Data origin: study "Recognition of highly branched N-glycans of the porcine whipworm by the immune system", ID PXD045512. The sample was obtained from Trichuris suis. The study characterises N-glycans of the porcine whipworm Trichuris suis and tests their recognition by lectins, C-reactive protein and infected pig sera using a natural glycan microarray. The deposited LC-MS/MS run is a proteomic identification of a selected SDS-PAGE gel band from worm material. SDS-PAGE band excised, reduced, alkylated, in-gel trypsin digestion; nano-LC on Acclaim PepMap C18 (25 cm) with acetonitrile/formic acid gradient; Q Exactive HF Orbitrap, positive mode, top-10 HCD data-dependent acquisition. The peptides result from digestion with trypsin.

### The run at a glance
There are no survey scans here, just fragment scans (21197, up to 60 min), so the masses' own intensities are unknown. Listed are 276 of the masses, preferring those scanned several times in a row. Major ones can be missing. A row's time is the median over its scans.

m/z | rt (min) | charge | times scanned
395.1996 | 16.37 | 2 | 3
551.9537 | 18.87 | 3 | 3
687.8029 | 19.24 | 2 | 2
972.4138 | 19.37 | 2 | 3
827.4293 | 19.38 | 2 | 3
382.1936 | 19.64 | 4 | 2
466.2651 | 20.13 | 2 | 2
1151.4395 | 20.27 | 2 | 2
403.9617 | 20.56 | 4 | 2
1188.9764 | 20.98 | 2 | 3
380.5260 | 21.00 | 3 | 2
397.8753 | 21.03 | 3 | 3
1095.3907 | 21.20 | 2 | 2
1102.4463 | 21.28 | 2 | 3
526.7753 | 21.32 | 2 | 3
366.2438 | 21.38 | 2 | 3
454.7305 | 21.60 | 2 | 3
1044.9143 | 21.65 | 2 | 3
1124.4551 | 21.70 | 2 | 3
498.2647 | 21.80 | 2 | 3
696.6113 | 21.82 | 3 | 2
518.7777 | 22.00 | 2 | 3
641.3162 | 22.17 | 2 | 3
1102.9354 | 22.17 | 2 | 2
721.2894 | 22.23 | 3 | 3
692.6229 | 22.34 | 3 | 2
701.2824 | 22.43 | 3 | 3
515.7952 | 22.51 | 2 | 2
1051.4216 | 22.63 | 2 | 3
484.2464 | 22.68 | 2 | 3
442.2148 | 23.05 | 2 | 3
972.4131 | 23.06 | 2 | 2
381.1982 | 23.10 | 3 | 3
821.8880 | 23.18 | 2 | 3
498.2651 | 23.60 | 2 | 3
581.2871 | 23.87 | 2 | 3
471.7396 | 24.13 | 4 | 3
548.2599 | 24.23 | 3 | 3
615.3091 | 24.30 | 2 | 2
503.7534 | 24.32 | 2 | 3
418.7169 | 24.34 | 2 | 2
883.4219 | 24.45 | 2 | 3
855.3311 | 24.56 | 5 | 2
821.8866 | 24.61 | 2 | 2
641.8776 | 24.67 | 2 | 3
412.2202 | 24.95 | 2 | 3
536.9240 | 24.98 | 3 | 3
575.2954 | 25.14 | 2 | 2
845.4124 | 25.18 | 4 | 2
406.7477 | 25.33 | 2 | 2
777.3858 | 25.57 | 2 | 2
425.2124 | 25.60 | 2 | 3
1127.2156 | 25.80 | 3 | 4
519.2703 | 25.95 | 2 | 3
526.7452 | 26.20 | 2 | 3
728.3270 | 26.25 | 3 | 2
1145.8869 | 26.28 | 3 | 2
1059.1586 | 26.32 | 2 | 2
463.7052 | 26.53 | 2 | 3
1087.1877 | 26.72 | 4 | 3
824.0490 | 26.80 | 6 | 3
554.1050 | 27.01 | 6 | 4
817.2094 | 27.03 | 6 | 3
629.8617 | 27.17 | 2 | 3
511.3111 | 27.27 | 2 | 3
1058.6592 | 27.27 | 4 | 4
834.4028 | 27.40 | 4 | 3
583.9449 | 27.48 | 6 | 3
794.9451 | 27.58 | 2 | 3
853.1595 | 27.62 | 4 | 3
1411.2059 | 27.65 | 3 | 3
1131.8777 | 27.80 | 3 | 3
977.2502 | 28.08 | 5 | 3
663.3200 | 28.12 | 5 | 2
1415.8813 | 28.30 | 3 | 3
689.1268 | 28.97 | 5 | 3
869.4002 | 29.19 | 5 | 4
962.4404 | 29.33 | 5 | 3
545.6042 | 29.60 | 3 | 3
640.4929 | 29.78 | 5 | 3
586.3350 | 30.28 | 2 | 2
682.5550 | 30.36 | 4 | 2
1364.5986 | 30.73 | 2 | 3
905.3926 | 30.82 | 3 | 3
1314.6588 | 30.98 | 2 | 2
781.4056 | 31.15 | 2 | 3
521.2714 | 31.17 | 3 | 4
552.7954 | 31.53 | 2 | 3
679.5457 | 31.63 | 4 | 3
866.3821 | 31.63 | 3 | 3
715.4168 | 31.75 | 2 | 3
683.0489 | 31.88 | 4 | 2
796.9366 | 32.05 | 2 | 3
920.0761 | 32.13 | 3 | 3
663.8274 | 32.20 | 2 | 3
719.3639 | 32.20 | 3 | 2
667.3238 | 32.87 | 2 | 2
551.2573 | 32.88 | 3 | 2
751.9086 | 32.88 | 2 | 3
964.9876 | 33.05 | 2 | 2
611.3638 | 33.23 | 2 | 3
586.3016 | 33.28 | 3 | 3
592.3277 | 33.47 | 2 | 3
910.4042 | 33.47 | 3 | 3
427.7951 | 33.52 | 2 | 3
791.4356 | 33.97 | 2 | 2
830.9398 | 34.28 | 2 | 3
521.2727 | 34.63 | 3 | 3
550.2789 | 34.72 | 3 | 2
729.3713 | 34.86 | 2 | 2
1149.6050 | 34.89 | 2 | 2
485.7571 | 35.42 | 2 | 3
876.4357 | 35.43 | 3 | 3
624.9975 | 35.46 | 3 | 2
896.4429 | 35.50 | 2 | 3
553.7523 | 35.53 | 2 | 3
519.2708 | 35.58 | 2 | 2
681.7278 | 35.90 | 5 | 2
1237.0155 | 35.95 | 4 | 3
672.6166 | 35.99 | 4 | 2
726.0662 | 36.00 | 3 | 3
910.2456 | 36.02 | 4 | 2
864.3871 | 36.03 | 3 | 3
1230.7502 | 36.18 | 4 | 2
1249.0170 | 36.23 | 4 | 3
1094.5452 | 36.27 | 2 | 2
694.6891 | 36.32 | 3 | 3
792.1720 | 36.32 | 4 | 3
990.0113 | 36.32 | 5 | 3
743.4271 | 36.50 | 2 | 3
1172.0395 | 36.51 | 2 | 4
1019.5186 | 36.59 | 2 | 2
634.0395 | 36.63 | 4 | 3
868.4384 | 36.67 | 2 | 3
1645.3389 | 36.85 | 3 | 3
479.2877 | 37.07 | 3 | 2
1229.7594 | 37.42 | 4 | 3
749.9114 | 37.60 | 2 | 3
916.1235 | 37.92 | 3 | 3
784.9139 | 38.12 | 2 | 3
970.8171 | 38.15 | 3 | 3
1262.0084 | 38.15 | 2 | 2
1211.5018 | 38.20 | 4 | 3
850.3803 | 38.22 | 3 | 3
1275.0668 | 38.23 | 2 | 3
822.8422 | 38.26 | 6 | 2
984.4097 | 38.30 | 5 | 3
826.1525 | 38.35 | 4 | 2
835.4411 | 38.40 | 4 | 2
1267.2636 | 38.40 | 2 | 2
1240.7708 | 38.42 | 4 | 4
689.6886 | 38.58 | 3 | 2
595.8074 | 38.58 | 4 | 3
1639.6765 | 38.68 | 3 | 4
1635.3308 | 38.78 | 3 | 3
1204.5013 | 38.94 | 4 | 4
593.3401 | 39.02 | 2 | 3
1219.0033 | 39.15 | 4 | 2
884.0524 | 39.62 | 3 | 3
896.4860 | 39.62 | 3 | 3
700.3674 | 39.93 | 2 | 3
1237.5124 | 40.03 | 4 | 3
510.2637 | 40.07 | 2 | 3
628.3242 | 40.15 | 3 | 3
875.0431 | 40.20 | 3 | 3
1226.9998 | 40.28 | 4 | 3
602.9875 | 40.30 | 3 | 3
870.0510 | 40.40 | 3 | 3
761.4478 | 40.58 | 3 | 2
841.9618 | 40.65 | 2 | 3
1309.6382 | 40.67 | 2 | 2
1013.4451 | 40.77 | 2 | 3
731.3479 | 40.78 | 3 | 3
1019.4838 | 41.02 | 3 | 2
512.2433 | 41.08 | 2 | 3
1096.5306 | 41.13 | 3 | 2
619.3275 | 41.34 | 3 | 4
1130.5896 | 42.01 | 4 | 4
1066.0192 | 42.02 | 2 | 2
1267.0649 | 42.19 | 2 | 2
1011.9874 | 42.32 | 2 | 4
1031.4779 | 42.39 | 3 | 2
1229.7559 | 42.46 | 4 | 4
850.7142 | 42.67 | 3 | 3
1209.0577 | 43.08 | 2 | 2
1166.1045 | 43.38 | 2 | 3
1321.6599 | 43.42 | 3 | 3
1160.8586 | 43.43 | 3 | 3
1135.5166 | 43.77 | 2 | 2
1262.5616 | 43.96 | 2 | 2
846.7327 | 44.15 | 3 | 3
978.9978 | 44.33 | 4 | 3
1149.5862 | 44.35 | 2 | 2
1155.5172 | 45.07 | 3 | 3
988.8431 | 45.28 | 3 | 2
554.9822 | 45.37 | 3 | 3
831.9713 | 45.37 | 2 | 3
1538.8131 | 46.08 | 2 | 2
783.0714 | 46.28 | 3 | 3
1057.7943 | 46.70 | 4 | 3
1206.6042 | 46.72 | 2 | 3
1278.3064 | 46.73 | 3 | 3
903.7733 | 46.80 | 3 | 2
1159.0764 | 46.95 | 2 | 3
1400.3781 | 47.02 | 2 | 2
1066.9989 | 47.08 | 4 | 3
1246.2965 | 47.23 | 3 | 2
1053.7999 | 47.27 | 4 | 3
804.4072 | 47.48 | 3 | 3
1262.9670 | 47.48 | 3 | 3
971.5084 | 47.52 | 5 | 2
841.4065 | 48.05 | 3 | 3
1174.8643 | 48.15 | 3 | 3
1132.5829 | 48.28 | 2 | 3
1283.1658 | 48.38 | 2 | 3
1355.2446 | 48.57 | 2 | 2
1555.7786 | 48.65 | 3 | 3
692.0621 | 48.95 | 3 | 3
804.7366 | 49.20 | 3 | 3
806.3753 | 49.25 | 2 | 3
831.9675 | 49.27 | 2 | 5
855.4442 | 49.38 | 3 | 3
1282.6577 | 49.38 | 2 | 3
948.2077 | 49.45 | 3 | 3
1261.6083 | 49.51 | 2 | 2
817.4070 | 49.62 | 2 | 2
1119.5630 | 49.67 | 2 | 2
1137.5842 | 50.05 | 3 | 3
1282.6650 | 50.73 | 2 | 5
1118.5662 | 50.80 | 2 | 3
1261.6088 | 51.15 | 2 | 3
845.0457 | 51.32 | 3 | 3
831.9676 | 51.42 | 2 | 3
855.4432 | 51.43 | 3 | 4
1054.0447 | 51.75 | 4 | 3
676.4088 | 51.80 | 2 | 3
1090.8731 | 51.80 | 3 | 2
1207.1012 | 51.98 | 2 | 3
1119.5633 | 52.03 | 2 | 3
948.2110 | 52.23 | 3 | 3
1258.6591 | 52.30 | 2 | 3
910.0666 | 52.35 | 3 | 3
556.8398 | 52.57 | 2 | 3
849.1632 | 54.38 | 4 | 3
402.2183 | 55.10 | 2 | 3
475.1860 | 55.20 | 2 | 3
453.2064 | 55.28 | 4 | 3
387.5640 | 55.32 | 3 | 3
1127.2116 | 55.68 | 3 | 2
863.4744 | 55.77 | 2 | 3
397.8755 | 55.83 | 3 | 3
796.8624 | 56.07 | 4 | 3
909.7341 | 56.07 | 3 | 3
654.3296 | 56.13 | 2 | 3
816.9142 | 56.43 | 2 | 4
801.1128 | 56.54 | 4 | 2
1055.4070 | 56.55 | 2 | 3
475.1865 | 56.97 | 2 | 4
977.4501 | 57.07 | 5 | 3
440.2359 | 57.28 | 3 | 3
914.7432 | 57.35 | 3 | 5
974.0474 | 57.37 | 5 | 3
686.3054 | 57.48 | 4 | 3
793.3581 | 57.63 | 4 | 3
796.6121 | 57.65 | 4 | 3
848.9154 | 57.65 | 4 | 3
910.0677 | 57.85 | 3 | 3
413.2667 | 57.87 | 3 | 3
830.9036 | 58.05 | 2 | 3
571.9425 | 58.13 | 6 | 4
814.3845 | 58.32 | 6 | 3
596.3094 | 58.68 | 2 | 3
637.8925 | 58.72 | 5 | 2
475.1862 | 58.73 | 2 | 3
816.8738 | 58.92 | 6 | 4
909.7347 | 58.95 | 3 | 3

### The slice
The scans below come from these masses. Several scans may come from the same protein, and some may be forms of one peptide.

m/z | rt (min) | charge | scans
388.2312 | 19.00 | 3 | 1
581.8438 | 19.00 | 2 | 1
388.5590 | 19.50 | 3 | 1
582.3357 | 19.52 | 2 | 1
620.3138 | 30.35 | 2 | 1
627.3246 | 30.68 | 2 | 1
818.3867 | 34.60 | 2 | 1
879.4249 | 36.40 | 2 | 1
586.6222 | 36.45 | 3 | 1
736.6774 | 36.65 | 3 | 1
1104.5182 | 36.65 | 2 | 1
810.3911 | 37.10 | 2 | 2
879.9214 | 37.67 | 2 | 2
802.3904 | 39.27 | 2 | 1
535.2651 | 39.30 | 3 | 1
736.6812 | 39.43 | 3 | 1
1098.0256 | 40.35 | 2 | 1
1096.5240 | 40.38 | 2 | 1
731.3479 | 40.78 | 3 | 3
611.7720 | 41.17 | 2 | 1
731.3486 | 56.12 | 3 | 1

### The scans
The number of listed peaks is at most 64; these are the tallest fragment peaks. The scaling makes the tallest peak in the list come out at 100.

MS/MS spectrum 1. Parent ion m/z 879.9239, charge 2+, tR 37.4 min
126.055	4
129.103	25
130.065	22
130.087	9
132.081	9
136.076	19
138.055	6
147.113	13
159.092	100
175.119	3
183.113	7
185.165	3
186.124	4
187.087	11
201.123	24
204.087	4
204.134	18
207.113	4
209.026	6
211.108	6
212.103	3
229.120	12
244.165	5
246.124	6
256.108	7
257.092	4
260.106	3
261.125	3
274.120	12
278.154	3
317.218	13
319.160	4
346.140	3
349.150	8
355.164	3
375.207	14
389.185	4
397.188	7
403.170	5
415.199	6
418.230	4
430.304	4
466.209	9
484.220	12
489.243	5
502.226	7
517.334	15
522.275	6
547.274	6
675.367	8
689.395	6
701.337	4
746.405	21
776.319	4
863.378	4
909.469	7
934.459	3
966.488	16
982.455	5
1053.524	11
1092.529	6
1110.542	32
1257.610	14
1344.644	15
Candidate peptides:
#1 EVWSFGSGYGGN[Deamidated]SLLGK - 0.98
Assigned peaks:
mz,ion
129.103,y1-H2O
130.087,y1-NH3
136.076,imm(Y)
147.113,y1
159.092,imm(W)
186.124,y2-H2O
201.123,a2
204.134,y2
211.108,b2-H2O
229.120,b2
246.124,int. WS-CO
256.108,int. WS-H2O
274.120,int. WS
317.218,y3
349.150,int. FGSG
397.188,b3-H2O
415.199,b3
430.304,y4
484.220,b4-H2O
502.226,b4
517.334,y5
746.405,y8
909.469,y9
966.488,y10
1053.524,y11
1092.529,y12-H2O
1110.542,y12
1257.610,y13
1344.644,y14

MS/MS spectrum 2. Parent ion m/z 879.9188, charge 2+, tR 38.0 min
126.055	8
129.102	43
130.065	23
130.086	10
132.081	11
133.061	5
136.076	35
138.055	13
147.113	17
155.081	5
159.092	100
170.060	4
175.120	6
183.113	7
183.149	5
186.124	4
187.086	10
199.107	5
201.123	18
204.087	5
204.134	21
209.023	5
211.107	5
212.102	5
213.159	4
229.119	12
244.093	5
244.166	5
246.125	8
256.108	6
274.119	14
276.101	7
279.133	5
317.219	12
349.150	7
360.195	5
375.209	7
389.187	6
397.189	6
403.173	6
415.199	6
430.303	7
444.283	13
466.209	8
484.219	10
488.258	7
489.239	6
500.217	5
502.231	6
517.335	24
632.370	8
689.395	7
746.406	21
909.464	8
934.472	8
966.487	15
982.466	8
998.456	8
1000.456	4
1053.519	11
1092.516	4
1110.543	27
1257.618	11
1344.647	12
The same precursor as scan 1. Shared peaks include scan 1's y5, y8, y9, y10, y11, y12, y13 and y14.
Candidate peptides:
#1 EVWSFGSGYGGN[Deamidated]SLLGK - 0.98
Assigned peaks:
mz,ion
129.102,y1-H2O
130.086,y1-NH3
136.076,imm(Y)
147.113,y1
159.092,imm(W)
186.124,y2-H2O
201.123,a2
204.134,y2
211.107,b2-H2O
229.119,b2
246.125,int. WS-CO
256.108,int. WS-H2O
274.119,int. WS
317.219,y3
349.150,int. FGSG
397.189,b3-H2O
415.199,b3
430.303,y4
484.219,b4-H2O
502.231,b4
517.335,y5
632.370,y6
746.406,y8
909.464,y9
966.487,y10
1053.519,y11
1110.543,y12
1257.618,y13
1344.647,y14

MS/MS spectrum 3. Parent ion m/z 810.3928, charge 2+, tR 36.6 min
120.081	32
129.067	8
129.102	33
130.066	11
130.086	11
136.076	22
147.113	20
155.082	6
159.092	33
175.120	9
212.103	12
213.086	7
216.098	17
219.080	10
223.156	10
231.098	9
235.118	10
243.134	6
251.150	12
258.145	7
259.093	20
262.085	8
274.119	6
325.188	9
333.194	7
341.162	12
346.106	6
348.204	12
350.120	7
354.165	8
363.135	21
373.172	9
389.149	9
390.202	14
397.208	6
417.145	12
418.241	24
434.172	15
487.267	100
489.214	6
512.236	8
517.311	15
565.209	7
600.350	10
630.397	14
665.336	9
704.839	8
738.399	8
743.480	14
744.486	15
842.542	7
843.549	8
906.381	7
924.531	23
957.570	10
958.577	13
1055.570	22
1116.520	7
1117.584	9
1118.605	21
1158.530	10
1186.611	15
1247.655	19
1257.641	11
Candidate peptides:
#1 TNM[Oxidation]AMMLPNLPGWK - 0.99
Assigned peaks:
mz,ion
129.102,y1-H2O
130.086,y1-NH3
147.113,y1
159.092,imm(W)
216.098,b2
325.188,int. LPN
333.194,y2
341.162,int. PGW
346.106,b3-NH3
350.120,int. M[Oxidation]AM
363.135,b3
417.145,b4-NH3
434.172,b4
487.267,y4
565.209,b5
600.350,y5
665.336,int. PNLPGW
906.381,b8
924.531,y8
1055.570,y9
1186.611,y10
1257.641,y11
Another precursor seems to contribute: EELEC[Carbamidomethyl]DVLLVSVGR (2+), giving y1 175.120, b2 259.093, y4 418.241, y5 517.311, y6 630.397, y7 743.480, y8 842.542, y9 957.570

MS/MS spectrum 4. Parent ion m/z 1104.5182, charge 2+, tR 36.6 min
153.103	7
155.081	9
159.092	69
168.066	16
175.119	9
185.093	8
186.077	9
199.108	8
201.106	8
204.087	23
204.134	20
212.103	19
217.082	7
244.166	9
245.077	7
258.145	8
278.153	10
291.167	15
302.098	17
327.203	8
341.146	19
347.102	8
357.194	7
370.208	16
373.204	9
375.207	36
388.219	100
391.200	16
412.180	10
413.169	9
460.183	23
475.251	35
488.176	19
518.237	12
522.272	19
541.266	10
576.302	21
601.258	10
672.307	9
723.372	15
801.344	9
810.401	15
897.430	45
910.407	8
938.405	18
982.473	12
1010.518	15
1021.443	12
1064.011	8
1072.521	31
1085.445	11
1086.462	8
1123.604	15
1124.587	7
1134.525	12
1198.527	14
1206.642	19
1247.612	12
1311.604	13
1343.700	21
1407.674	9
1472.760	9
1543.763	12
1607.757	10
Candidate peptides:
#1 DEGWLAEHM[Oxidation]LISSFTSPSGK - 0.99
Assigned peaks:
mz,ion
159.092,imm(W)
185.093,int. SP
204.134,y2
217.082,a2
245.077,b2
291.167,y3
302.098,b3
357.194,int. GWL
370.208,y4-H2O
388.219,y4
460.183,a4
475.251,y5
488.176,b4
576.302,y6
601.258,b5
672.307,b6
723.372,y7
801.344,b7
810.401,y8
897.430,y9
910.407,a8
938.405,b8
982.473,y18++
1010.518,y10
1021.443,b9-CH4SO
1072.521,prec-CH4SO++
1085.445,b9
1123.604,y11
1134.525,b10-CH4SO
1198.527,b10
1206.642,y12-CH4SO
1247.612,b11-CH4SO
1311.604,b11
1343.700,y13-CH4SO
1407.674,y13
1607.757,y15

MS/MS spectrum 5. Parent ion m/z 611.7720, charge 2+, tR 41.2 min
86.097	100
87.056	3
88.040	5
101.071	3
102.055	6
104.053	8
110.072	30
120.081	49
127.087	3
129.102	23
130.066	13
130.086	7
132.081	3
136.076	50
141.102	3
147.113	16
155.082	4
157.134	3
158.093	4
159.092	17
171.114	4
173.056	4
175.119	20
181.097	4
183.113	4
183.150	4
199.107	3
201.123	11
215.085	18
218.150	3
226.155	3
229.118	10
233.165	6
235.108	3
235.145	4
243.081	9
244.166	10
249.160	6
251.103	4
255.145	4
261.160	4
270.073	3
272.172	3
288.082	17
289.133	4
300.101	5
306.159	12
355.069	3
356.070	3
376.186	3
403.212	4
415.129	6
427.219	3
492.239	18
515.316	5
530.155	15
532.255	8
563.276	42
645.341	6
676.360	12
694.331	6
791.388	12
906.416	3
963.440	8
Candidate peptides:
#1 C[Carbamidomethyl]VGDDIAWMR - 0.99
Assigned peaks:
mz,ion
86.097,imm(L/I)
88.040,imm(D)
104.053,imm(M)
158.093,y1-NH3
159.092,imm(W)
175.119,y1
288.082,int. GDD
289.133,a3
306.159,y2
492.239,y3
563.276,y4
676.360,y5
791.388,y6
906.416,y7
963.440,y8

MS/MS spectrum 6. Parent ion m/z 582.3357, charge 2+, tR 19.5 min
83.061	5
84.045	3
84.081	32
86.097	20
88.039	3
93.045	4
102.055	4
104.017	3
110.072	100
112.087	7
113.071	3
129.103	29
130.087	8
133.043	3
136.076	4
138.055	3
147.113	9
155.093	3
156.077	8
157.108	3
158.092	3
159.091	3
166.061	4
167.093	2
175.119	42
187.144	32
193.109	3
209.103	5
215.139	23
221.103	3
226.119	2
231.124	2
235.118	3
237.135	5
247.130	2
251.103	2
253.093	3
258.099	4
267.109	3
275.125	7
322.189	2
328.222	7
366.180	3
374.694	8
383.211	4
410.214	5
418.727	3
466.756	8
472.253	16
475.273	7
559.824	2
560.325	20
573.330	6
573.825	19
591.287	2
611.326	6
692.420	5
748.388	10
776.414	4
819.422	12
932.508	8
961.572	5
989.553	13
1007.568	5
Candidate peptides:
#1 TIIAHRPAQ[Deamidated]R - 0.98
Assigned peaks:
mz,ion
86.097,imm(L/I)
110.072,imm(H)
112.087,imm(R-NH3)
157.108,y1-H2O
158.092,y1-NH3
175.119,y1
187.144,a2
209.103,int. AH
215.139,b2
322.189,int. IAH
328.222,b3
374.694,y6-NH3++
383.211,y6++
410.214,y7-NH3++
418.727,y7++
466.756,y8-NH3++
472.253,y4
475.273,y8++
573.330,prec-H2O++
573.825,prec-NH3++
611.326,y5-NH3
692.420,b6
748.388,y6-NH3
819.422,y7-NH3
932.508,y8-NH3
989.553,b9

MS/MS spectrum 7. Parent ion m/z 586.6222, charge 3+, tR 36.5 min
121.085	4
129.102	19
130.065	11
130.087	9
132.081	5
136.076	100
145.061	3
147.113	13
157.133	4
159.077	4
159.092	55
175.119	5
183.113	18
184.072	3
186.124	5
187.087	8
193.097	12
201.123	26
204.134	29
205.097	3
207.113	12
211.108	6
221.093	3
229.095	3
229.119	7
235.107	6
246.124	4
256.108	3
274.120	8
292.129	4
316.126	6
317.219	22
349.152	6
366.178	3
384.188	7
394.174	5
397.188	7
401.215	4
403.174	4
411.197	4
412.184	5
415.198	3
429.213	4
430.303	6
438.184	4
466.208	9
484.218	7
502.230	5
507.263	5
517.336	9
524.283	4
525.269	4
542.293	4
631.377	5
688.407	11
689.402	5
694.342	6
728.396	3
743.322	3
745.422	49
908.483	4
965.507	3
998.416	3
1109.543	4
Compared with scan 2, this peptide measures about 0.98 Da lighter. Recurring here: scan 2's b2, b3, b4, y1, y2, y3, y4 and y5. Moved by the same mass: that scan's y6 to 631.377, y8 to 745.422, y9 to 908.483, y10 to 965.507.
Candidate peptides:
#1 EVWSFGSGYGGNSLLGK - 0.99
Assigned peaks:
mz,ion
129.102,y1-H2O
130.087,y1-NH3
136.076,imm(Y)
145.061,int. GS
147.113,y1
159.092,imm(W)
186.124,y2-H2O
193.097,int. GY-CO
201.123,a2
204.134,y2
205.097,int. FG
207.113,int. SF-CO
211.108,b2-H2O
221.093,int. GY
229.095,int. GGN
229.119,b2
235.107,int. SF
246.124,int. WS-CO
256.108,int. WS-H2O
274.120,int. WS
292.129,int. SFG
316.126,int. GGNS
317.219,y3
349.152,int. FGSG
397.188,b3-H2O
415.198,b3
430.303,y4
484.218,b4-H2O
502.230,b4
517.336,y5
631.377,y6
728.396,y8-NH3
745.422,y8
908.483,y9
965.507,y10

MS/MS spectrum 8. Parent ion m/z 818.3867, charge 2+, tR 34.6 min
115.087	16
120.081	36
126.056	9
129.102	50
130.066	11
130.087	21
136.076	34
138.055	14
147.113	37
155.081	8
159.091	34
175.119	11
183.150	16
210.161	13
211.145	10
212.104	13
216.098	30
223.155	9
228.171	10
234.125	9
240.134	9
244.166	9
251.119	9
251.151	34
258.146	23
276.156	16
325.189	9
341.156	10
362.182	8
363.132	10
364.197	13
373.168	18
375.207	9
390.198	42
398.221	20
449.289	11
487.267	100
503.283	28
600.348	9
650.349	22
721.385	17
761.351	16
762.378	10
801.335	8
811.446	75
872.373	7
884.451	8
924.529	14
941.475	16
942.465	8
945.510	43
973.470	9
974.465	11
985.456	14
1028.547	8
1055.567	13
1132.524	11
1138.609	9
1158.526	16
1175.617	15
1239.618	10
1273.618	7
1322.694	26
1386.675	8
Compared with scan 3, this peptide measures about 15.99 Da heavier. Shared peaks include that scan's b2, b3, y1, y4, y5, y8 and y9.
Candidate peptides:
#1 TNM[Oxidation]AM[Oxidation]MLPNLPGWK - 0.98
Assigned peaks:
mz,ion
129.102,y1-H2O
130.087,y1-NH3
147.113,y1
159.091,imm(W)
216.098,b2
325.189,int. LPN
363.132,b3
487.267,y4
600.348,y5
811.446,y7
924.529,y8
1055.567,y9
1138.609,y10-CH4SO

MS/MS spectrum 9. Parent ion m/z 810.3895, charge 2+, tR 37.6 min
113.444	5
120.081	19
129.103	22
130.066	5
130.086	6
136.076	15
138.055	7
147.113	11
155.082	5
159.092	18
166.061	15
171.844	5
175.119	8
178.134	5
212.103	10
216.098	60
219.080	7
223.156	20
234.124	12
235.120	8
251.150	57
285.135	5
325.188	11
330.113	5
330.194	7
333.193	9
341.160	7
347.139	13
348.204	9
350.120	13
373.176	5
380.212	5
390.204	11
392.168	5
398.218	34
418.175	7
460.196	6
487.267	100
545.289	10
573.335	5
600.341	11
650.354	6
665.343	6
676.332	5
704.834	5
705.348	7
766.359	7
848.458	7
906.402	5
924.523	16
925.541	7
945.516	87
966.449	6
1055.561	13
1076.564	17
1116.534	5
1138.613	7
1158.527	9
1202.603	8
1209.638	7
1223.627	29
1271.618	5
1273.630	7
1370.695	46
Same precursor as scan 3. A modification may sit on another residue here, which would move the fragments between the two sites. Shared peaks include scan 3's b2, b8, y1, y2, y4, y5, y8 and y9.
Candidate peptides:
#1 TNMAM[Oxidation]MLPNLPGWK - 0.95
#2 TNMAMM[Oxidation]LPNLPGWK - 0.05
Assigned peaks (best match):
mz,ion
129.103,y1-H2O
130.086,y1-NH3
147.113,y1
159.092,imm(W)
216.098,b2
325.188,int. LPN
330.113,b3-NH3
333.193,y2
341.160,int. PGW
347.139,b3
350.120,int. MAM[Oxidation]
392.168,int. M[Oxidation]ML
418.175,b4
487.267,y4
600.341,y5
665.343,int. PNLPGW
906.402,b8
924.523,y8
1055.561,y9
1138.613,y10-CH4SO
1202.603,y10
1209.638,y11-CH4SO
1273.630,y11
Another precursor seems to contribute: LPHLGC[Carbamidomethyl]GYAFINEK (2+), giving b3 348.204, y5 650.354, b10 1116.534, y10 1158.527

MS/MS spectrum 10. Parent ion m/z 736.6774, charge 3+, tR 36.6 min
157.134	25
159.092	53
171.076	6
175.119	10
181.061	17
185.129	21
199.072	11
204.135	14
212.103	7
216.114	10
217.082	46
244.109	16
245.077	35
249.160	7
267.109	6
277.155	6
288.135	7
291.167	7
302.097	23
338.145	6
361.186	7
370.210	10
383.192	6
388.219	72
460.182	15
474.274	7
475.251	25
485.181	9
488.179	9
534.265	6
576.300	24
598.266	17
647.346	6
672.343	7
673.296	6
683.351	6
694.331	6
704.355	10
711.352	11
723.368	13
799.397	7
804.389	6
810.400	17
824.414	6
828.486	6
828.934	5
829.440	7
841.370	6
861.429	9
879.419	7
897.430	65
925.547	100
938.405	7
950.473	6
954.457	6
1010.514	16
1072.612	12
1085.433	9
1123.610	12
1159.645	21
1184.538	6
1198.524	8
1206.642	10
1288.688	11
The same neutral mass as scan 4, at another charge and at about the same time. Shared peaks include scan 4's y4, y5, y6, y7, y8, y9, y10 and y11.
Candidate peptides:
#1 DEGWLAEHM[Oxidation]LISSFTSPSGK - 0.99
Assigned peaks:
mz,ion
157.134,int. LA-CO
159.092,imm(W)
185.129,int. LA
204.135,y2
216.114,int. GW-CO
217.082,a2
244.109,int. GW
245.077,b2
267.109,int. EH
291.167,y3
302.097,b3
338.145,int. AEH
370.210,y4-H2O
388.219,y4
460.182,a4
475.251,y5
485.181,int. AEHM[Oxidation]
488.179,b4
576.300,y6
704.355,y13++
723.368,y7
804.389,y15++
810.400,y8
879.419,y9-H2O
897.430,y9
938.405,b8
1010.514,y10
1085.433,b9
1123.610,y11
1198.524,b10
1206.642,y12-CH4SO

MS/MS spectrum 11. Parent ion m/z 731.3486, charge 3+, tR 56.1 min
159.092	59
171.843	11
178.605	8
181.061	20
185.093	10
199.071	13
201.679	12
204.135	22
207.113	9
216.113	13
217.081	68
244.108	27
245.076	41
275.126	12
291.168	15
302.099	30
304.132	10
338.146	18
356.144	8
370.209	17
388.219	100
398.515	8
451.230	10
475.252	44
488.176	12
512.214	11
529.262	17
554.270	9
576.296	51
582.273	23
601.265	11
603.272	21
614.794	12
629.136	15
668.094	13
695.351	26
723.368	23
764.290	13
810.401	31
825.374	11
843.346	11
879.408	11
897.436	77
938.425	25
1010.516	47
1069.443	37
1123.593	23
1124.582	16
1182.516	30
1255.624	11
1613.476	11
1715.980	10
Against scan 10, this peptide measures about 15.99 Da lighter. Recurring here: scan 10's y4, y5, y6, y7, y8, y9, y10 and y11. Shifted by that mass: that scan's b9 to 1069.443, b10 to 1182.516.
Candidate peptides:
#1 DEGWLAEHMLISSFTSPSGK - 0.99
Assigned peaks:
mz,ion
159.092,imm(W)
185.093,int. SP
204.135,y2
216.113,int. GW-CO
217.081,a2
244.108,int. GW
245.076,b2
291.168,y3
302.099,b3
338.146,int. AEH
370.209,y4-H2O
388.219,y4
451.230,int. LAEH
475.252,y5
488.176,b4
576.296,y6
601.265,b5
723.368,y7
810.401,y8
879.408,y9-H2O
897.436,y9
1010.516,y10
1069.443,b9
1123.593,y11
1182.516,b10

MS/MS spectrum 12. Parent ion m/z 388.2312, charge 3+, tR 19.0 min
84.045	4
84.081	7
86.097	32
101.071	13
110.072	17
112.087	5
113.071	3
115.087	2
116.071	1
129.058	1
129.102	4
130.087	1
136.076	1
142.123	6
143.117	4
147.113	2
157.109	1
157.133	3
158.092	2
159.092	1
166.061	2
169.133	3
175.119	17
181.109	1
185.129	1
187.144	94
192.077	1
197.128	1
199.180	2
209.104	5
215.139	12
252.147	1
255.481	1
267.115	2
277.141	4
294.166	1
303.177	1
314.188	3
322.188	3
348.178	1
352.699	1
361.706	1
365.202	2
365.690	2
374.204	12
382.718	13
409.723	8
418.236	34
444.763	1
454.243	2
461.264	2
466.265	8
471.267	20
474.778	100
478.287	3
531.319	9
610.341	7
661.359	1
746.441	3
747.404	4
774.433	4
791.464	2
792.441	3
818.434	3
Against scan 6, the neutral mass is about 0.99 Da lighter. The peaks in common include scan 6's b2 and y1. Moved by the same mass, divided by the ion's charge: scan 6's y4 to 471.267, y6++ to 382.718, y7++ to 418.236, y8++ to 474.778.
Candidate peptides:
#1 TIIAHRPAQR - 0.99
Assigned peaks:
mz,ion
84.045,imm(Q-NH3)
86.097,imm(L/I)
101.071,imm(Q)
110.072,imm(H)
112.087,imm(R-NH3)
157.109,y1-H2O
157.133,int. IA-CO
158.092,y1-NH3
175.119,y1
181.109,int. AH-CO
185.129,int. IA
187.144,a2
197.128,b2-H2O
209.104,int. AH
215.139,b2
294.166,int. HR
303.177,y2
314.188,y5++
322.188,int. IAH
365.202,int. AHR
374.204,y6-NH3++
382.718,y6++
409.723,y7-NH3++
418.236,y7++
454.243,y4-NH3
466.265,y8-NH3++
471.267,y4
474.778,y8++
478.287,int. IAHR
531.319,y9++
610.341,y5-NH3
747.404,y6-NH3
818.434,y7-NH3

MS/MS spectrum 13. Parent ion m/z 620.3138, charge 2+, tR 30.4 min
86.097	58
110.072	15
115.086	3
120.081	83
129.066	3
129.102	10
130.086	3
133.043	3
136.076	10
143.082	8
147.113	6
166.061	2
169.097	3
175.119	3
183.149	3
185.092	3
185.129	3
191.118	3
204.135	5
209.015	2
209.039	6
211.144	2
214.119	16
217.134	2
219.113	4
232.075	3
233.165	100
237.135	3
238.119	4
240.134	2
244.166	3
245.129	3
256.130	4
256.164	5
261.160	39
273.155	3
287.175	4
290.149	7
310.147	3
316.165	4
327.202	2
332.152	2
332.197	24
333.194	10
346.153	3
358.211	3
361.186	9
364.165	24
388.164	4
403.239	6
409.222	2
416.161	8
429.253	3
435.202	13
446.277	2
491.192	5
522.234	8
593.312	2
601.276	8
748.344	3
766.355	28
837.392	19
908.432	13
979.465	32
Candidate peptides:
#1 FIAAAFPSAC[Carbamidomethyl]GK - 0.99
Assigned peaks:
mz,ion
86.097,imm(L/I)
115.086,int. AA-CO
120.081,imm(F)
129.102,y1-H2O
130.086,y1-NH3
133.043,imm(C(cam))
143.082,int. AA
147.113,y1
185.092,int. PS
185.129,int. IA
191.118,int. AF-CO
204.135,y2
214.119,int. AAA
217.134,int. FP-CO
219.113,int. AF
232.075,int. AC[Carbamidomethyl]
233.165,a2
238.119,int. PSA-H2O
245.129,int. FP
256.130,int. PSA
256.164,int. IAA
261.160,b2
290.149,int. AAF
310.147,y6++
316.165,int. AFP
327.202,int. IAAA
332.197,b3
346.153,y3-H2O
361.186,int. AAAF
364.165,y3
416.161,int. PSAC[Carbamidomethyl]
435.202,y4
522.234,y5
601.276,y6-H2O
748.344,y7-H2O
766.355,y7
837.392,y8
908.432,y9
979.465,y10

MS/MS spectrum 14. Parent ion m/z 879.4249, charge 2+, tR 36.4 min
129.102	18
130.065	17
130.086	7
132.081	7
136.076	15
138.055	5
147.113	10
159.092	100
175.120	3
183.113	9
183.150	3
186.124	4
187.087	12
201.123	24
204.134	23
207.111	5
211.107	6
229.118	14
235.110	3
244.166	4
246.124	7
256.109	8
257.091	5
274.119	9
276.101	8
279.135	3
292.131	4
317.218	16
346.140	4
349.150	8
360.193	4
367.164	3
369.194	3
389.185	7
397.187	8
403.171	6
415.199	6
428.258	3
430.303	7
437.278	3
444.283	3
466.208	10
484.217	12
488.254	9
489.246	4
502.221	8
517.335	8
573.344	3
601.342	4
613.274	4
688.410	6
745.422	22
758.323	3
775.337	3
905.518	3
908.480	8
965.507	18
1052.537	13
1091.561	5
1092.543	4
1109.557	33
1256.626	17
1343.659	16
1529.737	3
Same neutral mass as scan 7, in a different charge state and at about the same time. Recurring here: scan 7's y1, y2, y3, y4, y5, y8, y9 and y10.
Candidate peptides:
#1 EVWSFGSGYGGNSLLGK - 0.99
Assigned peaks:
mz,ion
129.102,y1-H2O
130.086,y1-NH3
136.076,imm(Y)
147.113,y1
159.092,imm(W)
186.124,y2-H2O
201.123,a2
204.134,y2
207.111,int. SF-CO
211.107,b2-H2O
229.118,b2
235.110,int. SF
246.124,int. WS-CO
256.109,int. WS-H2O
274.119,int. WS
292.131,int. SFG
317.218,y3
349.150,int. FGSG
397.187,b3-H2O
415.199,b3
430.303,y4
484.217,b4-H2O
517.335,y5
745.422,y8
775.337,b7-H2O
908.480,y9
965.507,y10
1052.537,y11
1109.557,y12
1256.626,y13
1343.659,y14
1529.737,y15

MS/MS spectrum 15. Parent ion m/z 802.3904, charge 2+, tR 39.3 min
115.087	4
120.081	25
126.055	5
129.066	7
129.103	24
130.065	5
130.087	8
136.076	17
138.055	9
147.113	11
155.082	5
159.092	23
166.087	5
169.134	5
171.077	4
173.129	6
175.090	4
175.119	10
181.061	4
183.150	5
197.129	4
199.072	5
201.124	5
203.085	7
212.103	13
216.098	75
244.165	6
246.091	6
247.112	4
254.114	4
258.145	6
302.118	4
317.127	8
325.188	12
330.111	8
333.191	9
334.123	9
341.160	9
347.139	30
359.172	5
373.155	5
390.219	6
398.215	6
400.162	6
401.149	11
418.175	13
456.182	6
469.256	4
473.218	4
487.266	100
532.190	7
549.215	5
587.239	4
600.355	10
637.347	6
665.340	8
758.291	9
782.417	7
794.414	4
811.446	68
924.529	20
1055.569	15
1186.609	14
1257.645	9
Against scan 9, the neutral mass is about 16.00 Da lighter. Shared peaks include that scan's b3, b4, y1, y2, y4, y5, y8 and y9. Shifted by that mass: that scan's y10 to 1186.609, y11 to 1257.645.
Candidate peptides:
#1 TNMAMMLPNLPGWK - 0.99
Assigned peaks:
mz,ion
129.103,y1-H2O
130.087,y1-NH3
147.113,y1
155.082,int. PG
159.092,imm(W)
175.090,int. MA-CO
199.072,b2-NH3
203.085,int. MA
212.103,int. PN
216.098,b2
246.091,int. NM
317.127,int. NMA
325.188,int. LPN
330.111,b3-NH3
333.191,y2
334.123,int. MAM
341.160,int. PGW
347.139,b3
400.162,b4-H2O
401.149,b4-NH3
418.175,b4
469.256,y4-H2O
487.266,y4
532.190,b5-NH3
549.215,b5
600.355,y5
665.340,int. PNLPGW
794.414,y7-NH3
811.446,y7
924.529,y8
1055.569,y9
1186.609,y10
1257.645,y11

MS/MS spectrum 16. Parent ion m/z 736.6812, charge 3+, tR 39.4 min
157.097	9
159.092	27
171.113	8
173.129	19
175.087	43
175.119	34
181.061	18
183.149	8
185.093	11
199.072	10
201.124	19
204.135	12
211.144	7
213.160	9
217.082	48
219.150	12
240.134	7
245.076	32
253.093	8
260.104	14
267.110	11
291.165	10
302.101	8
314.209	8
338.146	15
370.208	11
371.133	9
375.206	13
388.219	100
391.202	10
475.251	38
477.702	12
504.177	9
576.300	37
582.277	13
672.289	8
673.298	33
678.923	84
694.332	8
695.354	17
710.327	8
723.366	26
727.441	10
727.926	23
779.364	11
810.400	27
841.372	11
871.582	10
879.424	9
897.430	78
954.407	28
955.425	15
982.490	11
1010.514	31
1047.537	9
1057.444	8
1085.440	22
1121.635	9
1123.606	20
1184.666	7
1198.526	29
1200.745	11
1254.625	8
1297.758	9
The same neutral mass as scan 4, at another charge, but 3 min later. A modification may sit on another residue here, which would move the fragments between the two sites. Recurring here: that scan's y5, y6, y7, y8, y9, y10, y11 and y18++.
Candidate peptides:
#1 DEGW[Oxidation]LAEHMLISSFTSPSGK - 0.65
#2 DEGWLAEHM[Oxidation]LISSFTSPSGK - 0.30
#3 DEGWLAEH[Oxidation]MLISSFTSPSGK - 0.05
Assigned peaks (best match):
mz,ion
157.097,int. SP-CO
159.092,imm(W)
173.129,int. IS-CO
185.093,int. SP
201.124,int. IS
204.135,y2
217.082,a2
245.076,b2
260.104,int. GW[Oxidation]
267.110,int. EH
291.165,y3
302.101,b3
314.209,int. LIS
338.146,int. AEH
370.208,y4-H2O
388.219,y4
475.251,y5
477.702,b8++
504.177,b4
576.300,y6
723.366,y7
810.400,y8
879.424,y9-H2O
897.430,y9
954.407,b8
982.490,y18++
1010.514,y10
1057.444,a9
1085.440,b9
1123.606,y11
1198.526,b10
1254.625,y12

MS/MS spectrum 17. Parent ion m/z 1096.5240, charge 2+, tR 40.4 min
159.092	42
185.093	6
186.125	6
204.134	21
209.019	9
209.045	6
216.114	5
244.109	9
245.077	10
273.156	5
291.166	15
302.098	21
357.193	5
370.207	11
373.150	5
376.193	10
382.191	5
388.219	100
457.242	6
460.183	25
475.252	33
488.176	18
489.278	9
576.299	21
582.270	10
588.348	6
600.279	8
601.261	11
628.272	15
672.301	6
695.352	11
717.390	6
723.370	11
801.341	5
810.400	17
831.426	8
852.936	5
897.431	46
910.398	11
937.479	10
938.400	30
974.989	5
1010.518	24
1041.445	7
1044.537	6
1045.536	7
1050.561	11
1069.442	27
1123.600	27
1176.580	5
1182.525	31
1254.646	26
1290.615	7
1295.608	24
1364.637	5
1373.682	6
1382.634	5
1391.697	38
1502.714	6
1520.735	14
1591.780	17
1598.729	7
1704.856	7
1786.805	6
Same neutral mass as scan 11, in a different charge state, but 16 min earlier. Recurring here: scan 11's y4, y5, y6, y7, y8, y9, y10 and y11.
Candidate peptides:
#1 DEGWLAEHMLISSFTSPSGK - 0.99
Assigned peaks:
mz,ion
159.092,imm(W)
185.093,int. SP
186.125,y2-H2O
204.134,y2
216.114,int. GW-CO
244.109,int. GW
245.077,b2
273.156,y3-H2O
291.166,y3
302.098,b3
357.193,int. GWL
370.207,y4-H2O
373.150,int. EGW
382.191,int. HML
388.219,y4
457.242,y5-H2O
460.183,a4
475.252,y5
488.176,b4
576.299,y6
601.261,b5
672.301,b6
723.370,y7
801.341,b7
810.400,y8
852.936,y16++
897.431,y9
938.400,b8
1010.518,y10
1041.445,a9
1069.442,b9
1123.600,y11
1182.525,b10
1254.646,y12
1295.608,b11
1364.637,b12-H2O
1373.682,y13-H2O
1382.634,b12
1391.697,y13
1520.735,y14
1591.780,y15
1598.729,b14-H2O
1704.856,y16
1786.805,b16-H2O
Another precursor seems to contribute: LDDHFPLVIWQTGSGTQTNMNVNEVISNR (3+), giving y3 376.193, y4 489.278, y5 588.348, b5 628.272, y6 717.390, y7 831.426, b8 937.479, y9 1044.537, b9 1050.561

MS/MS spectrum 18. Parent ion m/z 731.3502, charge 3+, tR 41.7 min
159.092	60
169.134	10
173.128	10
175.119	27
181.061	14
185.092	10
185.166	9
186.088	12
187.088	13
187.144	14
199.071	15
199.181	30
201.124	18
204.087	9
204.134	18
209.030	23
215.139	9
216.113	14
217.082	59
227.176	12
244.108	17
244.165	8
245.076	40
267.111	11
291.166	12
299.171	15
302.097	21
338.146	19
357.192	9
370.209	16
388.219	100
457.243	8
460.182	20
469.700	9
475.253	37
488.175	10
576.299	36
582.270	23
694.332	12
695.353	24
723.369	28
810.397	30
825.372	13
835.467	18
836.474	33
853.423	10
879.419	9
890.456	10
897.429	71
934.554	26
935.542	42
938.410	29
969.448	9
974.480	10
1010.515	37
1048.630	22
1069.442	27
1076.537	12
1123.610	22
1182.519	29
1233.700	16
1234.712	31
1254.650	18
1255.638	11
Same neutral mass as scan 17, in a different charge state. Recurring here: that scan's y5, y6, y7, y8, y9, y10, y11 and y12.
Candidate peptides:
#1 DEGWLAEHMLISSFTSPSGK - 0.99
Assigned peaks:
mz,ion
159.092,imm(W)
173.128,int. IS-CO
185.092,int. SP
199.181,int. LI-CO
201.124,int. IS
204.134,y2
216.113,int. GW-CO
217.082,a2
227.176,int. LI
244.108,int. GW
245.076,b2
267.111,int. EH
291.166,y3
302.097,b3
338.146,int. AEH
357.192,int. GWL
370.209,y4-H2O
388.219,y4
457.243,y5-H2O
460.182,a4
469.700,b8++
475.253,y5
488.175,b4
576.299,y6
723.369,y7
810.397,y8
879.419,y9-H2O
897.429,y9
938.410,b8
974.480,y18++
1010.515,y10
1069.442,b9
1123.610,y11
1182.519,b10
1254.650,y12

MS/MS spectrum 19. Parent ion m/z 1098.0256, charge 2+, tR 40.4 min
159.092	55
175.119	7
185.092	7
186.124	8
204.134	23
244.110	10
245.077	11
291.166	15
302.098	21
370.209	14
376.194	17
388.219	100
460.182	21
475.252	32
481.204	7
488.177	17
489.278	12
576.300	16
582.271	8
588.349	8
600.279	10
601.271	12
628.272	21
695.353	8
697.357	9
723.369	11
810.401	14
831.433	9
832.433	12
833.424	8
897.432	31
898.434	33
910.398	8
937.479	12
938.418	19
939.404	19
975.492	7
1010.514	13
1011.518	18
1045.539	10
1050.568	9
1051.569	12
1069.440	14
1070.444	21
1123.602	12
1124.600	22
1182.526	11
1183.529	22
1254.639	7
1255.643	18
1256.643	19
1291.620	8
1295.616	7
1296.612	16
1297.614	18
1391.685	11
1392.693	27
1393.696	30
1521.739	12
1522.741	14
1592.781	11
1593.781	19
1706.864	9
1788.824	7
Candidate peptides:
#1 DEGWLAEHMLISSFTSPSGK isolated at M+3 - 0.99
Assigned peaks:
mz,ion
159.092,imm(W)
185.092,int. SP
186.124,y2-H2O
204.134,y2
244.110,int. GW
245.077,b2
291.166,y3
302.098,b3
370.209,y4-H2O
388.219,y4
460.182,a4
475.252,y5
488.177,b4
576.300,y6
723.369,y7
810.401,y8
897.432,y9
898.434,y9 isotope
1010.514,y10
1011.518,y10 isotope
1069.440,b9
1070.444,b9 isotope
1123.602,y11
1124.600,y11 isotope
1182.526,b10
1183.529,b10 isotope
1254.639,y12
1255.643,y12 isotope
1256.643,y12 2nd isotope
1295.616,b11
1296.612,b11 isotope
1297.614,b11 2nd isotope

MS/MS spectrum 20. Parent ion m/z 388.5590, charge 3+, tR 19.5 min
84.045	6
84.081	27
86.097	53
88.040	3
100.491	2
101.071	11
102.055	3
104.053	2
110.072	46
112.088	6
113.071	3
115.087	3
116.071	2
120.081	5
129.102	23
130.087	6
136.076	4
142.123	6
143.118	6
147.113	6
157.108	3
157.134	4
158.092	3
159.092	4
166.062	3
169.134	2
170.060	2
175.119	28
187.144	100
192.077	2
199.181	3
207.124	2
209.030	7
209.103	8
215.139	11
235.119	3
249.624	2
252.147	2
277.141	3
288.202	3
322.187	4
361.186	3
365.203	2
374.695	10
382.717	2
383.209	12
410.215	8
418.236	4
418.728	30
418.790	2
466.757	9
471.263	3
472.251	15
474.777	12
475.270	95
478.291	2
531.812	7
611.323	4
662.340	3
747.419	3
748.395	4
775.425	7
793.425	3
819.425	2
Same neutral mass as scan 6, in a different charge state and at about the same time. Shared peaks include that scan's b2, y1, y4, y6++, y7++ and y8++.
Candidate peptides:
#1 TIIAHRPAQ[Deamidated]R - 0.95
Assigned peaks:
mz,ion
86.097,imm(L/I)
110.072,imm(H)
112.088,imm(R-NH3)
157.108,y1-H2O
158.092,y1-NH3
175.119,y1
187.144,a2
209.103,int. AH
215.139,b2
322.187,int. IAH
365.203,int. AHR
374.695,y6-NH3++
383.209,y6++
410.215,y7-NH3++
418.728,y7++
466.757,y8-NH3++
472.251,y4
475.270,y8++
478.291,int. IAHR
531.812,y9++
611.323,y5-NH3
819.425,y7-NH3

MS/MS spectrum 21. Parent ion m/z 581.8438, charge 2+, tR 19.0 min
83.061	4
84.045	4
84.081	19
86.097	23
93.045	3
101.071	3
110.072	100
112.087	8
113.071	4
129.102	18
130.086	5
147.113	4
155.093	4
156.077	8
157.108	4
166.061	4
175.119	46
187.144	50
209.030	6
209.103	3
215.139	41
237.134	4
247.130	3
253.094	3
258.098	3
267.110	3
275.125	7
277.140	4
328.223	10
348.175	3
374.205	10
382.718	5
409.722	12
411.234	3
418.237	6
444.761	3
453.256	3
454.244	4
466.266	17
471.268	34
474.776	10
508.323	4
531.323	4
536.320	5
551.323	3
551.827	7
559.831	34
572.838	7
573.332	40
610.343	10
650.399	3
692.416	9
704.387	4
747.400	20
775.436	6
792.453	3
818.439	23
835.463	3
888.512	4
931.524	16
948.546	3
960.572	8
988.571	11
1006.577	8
Same neutral mass as scan 12, in a different charge state and at about the same time. Shared peaks include that scan's b2, y1, y4, y6++, y7++, y8++ and y9++.
Candidate peptides:
#1 TIIAHRPAQR - 0.99
Assigned peaks:
mz,ion
84.045,imm(Q-NH3)
86.097,imm(L/I)
101.071,imm(Q)
110.072,imm(H)
112.087,imm(R-NH3)
157.108,y1-H2O
175.119,y1
187.144,a2
209.103,int. AH
215.139,b2
328.223,b3
374.205,y6-NH3++
382.718,y6++
409.722,y7-NH3++
418.237,y7++
453.256,y4-H2O
454.244,y4-NH3
466.266,y8-NH3++
471.268,y4
474.776,y8++
508.323,a5
531.323,y9++
536.320,b5
572.838,prec-H2O++
573.332,prec-NH3++
610.343,y5-NH3
692.416,b6
747.400,y6-NH3
818.439,y7-NH3
835.463,y7
931.524,y8-NH3
948.546,y8
960.572,a9
988.571,b9

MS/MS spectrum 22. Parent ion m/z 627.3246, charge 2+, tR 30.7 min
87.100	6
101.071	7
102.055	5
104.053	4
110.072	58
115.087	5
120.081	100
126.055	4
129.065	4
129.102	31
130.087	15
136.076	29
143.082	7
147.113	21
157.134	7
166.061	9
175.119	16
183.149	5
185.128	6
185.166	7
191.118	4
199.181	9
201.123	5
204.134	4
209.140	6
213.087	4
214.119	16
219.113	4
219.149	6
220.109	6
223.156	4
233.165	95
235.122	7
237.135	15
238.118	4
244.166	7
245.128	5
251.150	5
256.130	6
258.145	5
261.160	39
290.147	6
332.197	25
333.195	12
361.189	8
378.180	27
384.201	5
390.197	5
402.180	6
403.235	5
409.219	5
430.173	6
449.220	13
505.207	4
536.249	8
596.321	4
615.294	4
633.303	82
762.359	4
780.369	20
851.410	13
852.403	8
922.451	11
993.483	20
Relative to scan 13, this peptide measures about 14.02 Da heavier. Recurring here: scan 13's b2, b3, y1 and y2. Shifted by that mass: scan 13's y3 to 378.180, y4 to 449.220, y5 to 536.249, y7 to 780.369, y8 to 851.410.
Candidate peptides:
#1 FIAAAFPSAC[Propionamide]GK - 0.90
Assigned peaks:
mz,ion
115.087,int. AA-CO
120.081,imm(F)
129.102,y1-H2O
130.087,y1-NH3
143.082,int. AA
147.113,y1
157.134,int. IA-CO
185.128,int. IA
191.118,int. AF-CO
204.134,y2
214.119,int. AAA
219.113,int. AF
233.165,a2
238.118,int. PSA-H2O
245.128,int. FP
256.130,int. PSA
261.160,b2
332.197,b3
361.189,int. AAAF
378.180,y3
403.235,b4
430.173,int. PSAC[Propionamide]
449.220,y4
536.249,y5
615.294,y6-H2O
633.303,y6
762.359,y7-H2O
780.369,y7
851.410,y8
922.451,y9
993.483,y10

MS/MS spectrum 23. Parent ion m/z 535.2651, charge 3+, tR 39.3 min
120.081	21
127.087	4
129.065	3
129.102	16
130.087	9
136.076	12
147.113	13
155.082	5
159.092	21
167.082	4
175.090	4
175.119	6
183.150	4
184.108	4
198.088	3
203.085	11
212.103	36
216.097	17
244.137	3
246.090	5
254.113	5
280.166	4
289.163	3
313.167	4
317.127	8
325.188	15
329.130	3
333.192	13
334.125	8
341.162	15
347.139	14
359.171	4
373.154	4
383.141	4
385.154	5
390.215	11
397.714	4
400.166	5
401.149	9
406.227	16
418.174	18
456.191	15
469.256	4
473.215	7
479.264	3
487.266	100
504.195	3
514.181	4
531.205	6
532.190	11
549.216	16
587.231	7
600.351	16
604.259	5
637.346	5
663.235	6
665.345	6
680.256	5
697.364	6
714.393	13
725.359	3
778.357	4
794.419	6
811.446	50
Same neutral mass as scan 15, in a different charge state and at about the same time. The peaks in common include that scan's b3, b4, b5, y1, y2, y4, y5 and y7.
Candidate peptides:
#1 TNMAMMLPNLPGWK - 0.99
Assigned peaks:
mz,ion
127.087,int. PG-CO
129.102,y1-H2O
130.087,y1-NH3
147.113,y1
155.082,int. PG
159.092,imm(W)
175.090,int. MA-CO
184.108,int. PN-CO
198.088,b2-H2O
203.085,int. MA
212.103,int. PN
216.097,b2
244.137,y4++
246.090,int. NM
317.127,int. NMA
325.188,int. LPN
329.130,b3-H2O
333.192,y2
334.125,int. MAM
341.162,int. PGW
347.139,b3
390.215,y3
397.714,y7-NH3++
400.166,b4-H2O
401.149,b4-NH3
406.227,y7++
418.174,b4
469.256,y4-H2O
479.264,int. PNLPG
487.266,y4
531.205,b5-H2O
532.190,b5-NH3
549.216,b5
600.351,y5
663.235,b6-NH3
665.345,int. PNLPGW
680.256,b6
697.364,y6-NH3
714.393,y6
794.419,y7-NH3
811.446,y7

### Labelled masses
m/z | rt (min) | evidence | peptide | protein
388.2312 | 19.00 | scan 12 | TIIAHRPAQR | phosphoenolpyruvate carboxykinase (GTP) (A0A085MIT4)
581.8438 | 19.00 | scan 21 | TIIAHRPAQR | phosphoenolpyruvate carboxykinase (GTP) (A0A085MIT4)
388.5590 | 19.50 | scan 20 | TIIAHRPAQ[Deamidated]R | phosphoenolpyruvate carboxykinase (GTP) (A0A085MIT4)
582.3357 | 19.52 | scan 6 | TIIAHRPAQ[Deamidated]R | phosphoenolpyruvate carboxykinase (GTP) (A0A085MIT4)
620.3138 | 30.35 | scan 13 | FIAAAFPSAC[Carbamidomethyl]GK | phosphoenolpyruvate carboxykinase (GTP) (A0A085MIT4)
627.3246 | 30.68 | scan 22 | FIAAAFPSAC[Propionamide]GK | phosphoenolpyruvate carboxykinase (GTP) (A0A085MIT4)
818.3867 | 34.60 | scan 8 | TNM[Oxidation]AM[Oxidation]MLPNLPGWK | phosphoenolpyruvate carboxykinase (GTP) (A0A085MIT4)
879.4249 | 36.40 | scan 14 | EVWSFGSGYGGNSLLGK | phosphoenolpyruvate carboxykinase (GTP) (A0A085MIT4)
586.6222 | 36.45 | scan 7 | EVWSFGSGYGGNSLLGK | phosphoenolpyruvate carboxykinase (GTP) (A0A085MIT4)
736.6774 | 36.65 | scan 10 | DEGWLAEHM[Oxidation]LISSFTSPSGK | phosphoenolpyruvate carboxykinase (GTP) (A0A085MIT4)
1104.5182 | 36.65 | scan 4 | DEGWLAEHM[Oxidation]LISSFTSPSGK | phosphoenolpyruvate carboxykinase (GTP) (A0A085MIT4)
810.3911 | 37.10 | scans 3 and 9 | TNM[Oxidation]AMMLPNLPGWK | phosphoenolpyruvate carboxykinase (GTP) (A0A085MIT4)
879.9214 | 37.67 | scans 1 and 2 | EVWSFGSGYGGN[Deamidated]SLLGK | phosphoenolpyruvate carboxykinase (GTP) (A0A085MIT4)
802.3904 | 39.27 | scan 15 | TNMAMMLPNLPGWK | phosphoenolpyruvate carboxykinase (GTP) (A0A085MIT4)
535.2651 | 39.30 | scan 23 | TNMAMMLPNLPGWK | phosphoenolpyruvate carboxykinase (GTP) (A0A085MIT4)
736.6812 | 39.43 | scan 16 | DEGW[Oxidation]LAEHMLISSFTSPSGK (site uncertain) | phosphoenolpyruvate carboxykinase (GTP) (A0A085MIT4)
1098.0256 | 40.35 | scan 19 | DEGWLAEHMLISSFTSPSGK isolated at M+3 | phosphoenolpyruvate carboxykinase (GTP) (A0A085MIT4)
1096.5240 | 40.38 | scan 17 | DEGWLAEHMLISSFTSPSGK | phosphoenolpyruvate carboxykinase (GTP) (A0A085MIT4)
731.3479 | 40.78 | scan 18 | DEGWLAEHMLISSFTSPSGK | phosphoenolpyruvate carboxykinase (GTP) (A0A085MIT4)
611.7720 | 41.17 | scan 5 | C[Carbamidomethyl]VGDDIAWMR | phosphoenolpyruvate carboxykinase (GTP) (A0A085MIT4)
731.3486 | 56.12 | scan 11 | DEGWLAEHMLISSFTSPSGK | phosphoenolpyruvate carboxykinase (GTP) (A0A085MIT4)

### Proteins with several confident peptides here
- Scans 1, 2, 3, 4, 5, 6, 7, 8, 9, 10, 11, 12, 13, 14, 15, 16, 17, 18, 19, 20, 21, 22 and 23: 6 peptides of phosphoenolpyruvate carboxykinase (GTP) (M513_02015, A0A085MIT4). These scans cover residues 250-276, 290-309, 312-337 and 340-349 of its 655 residues.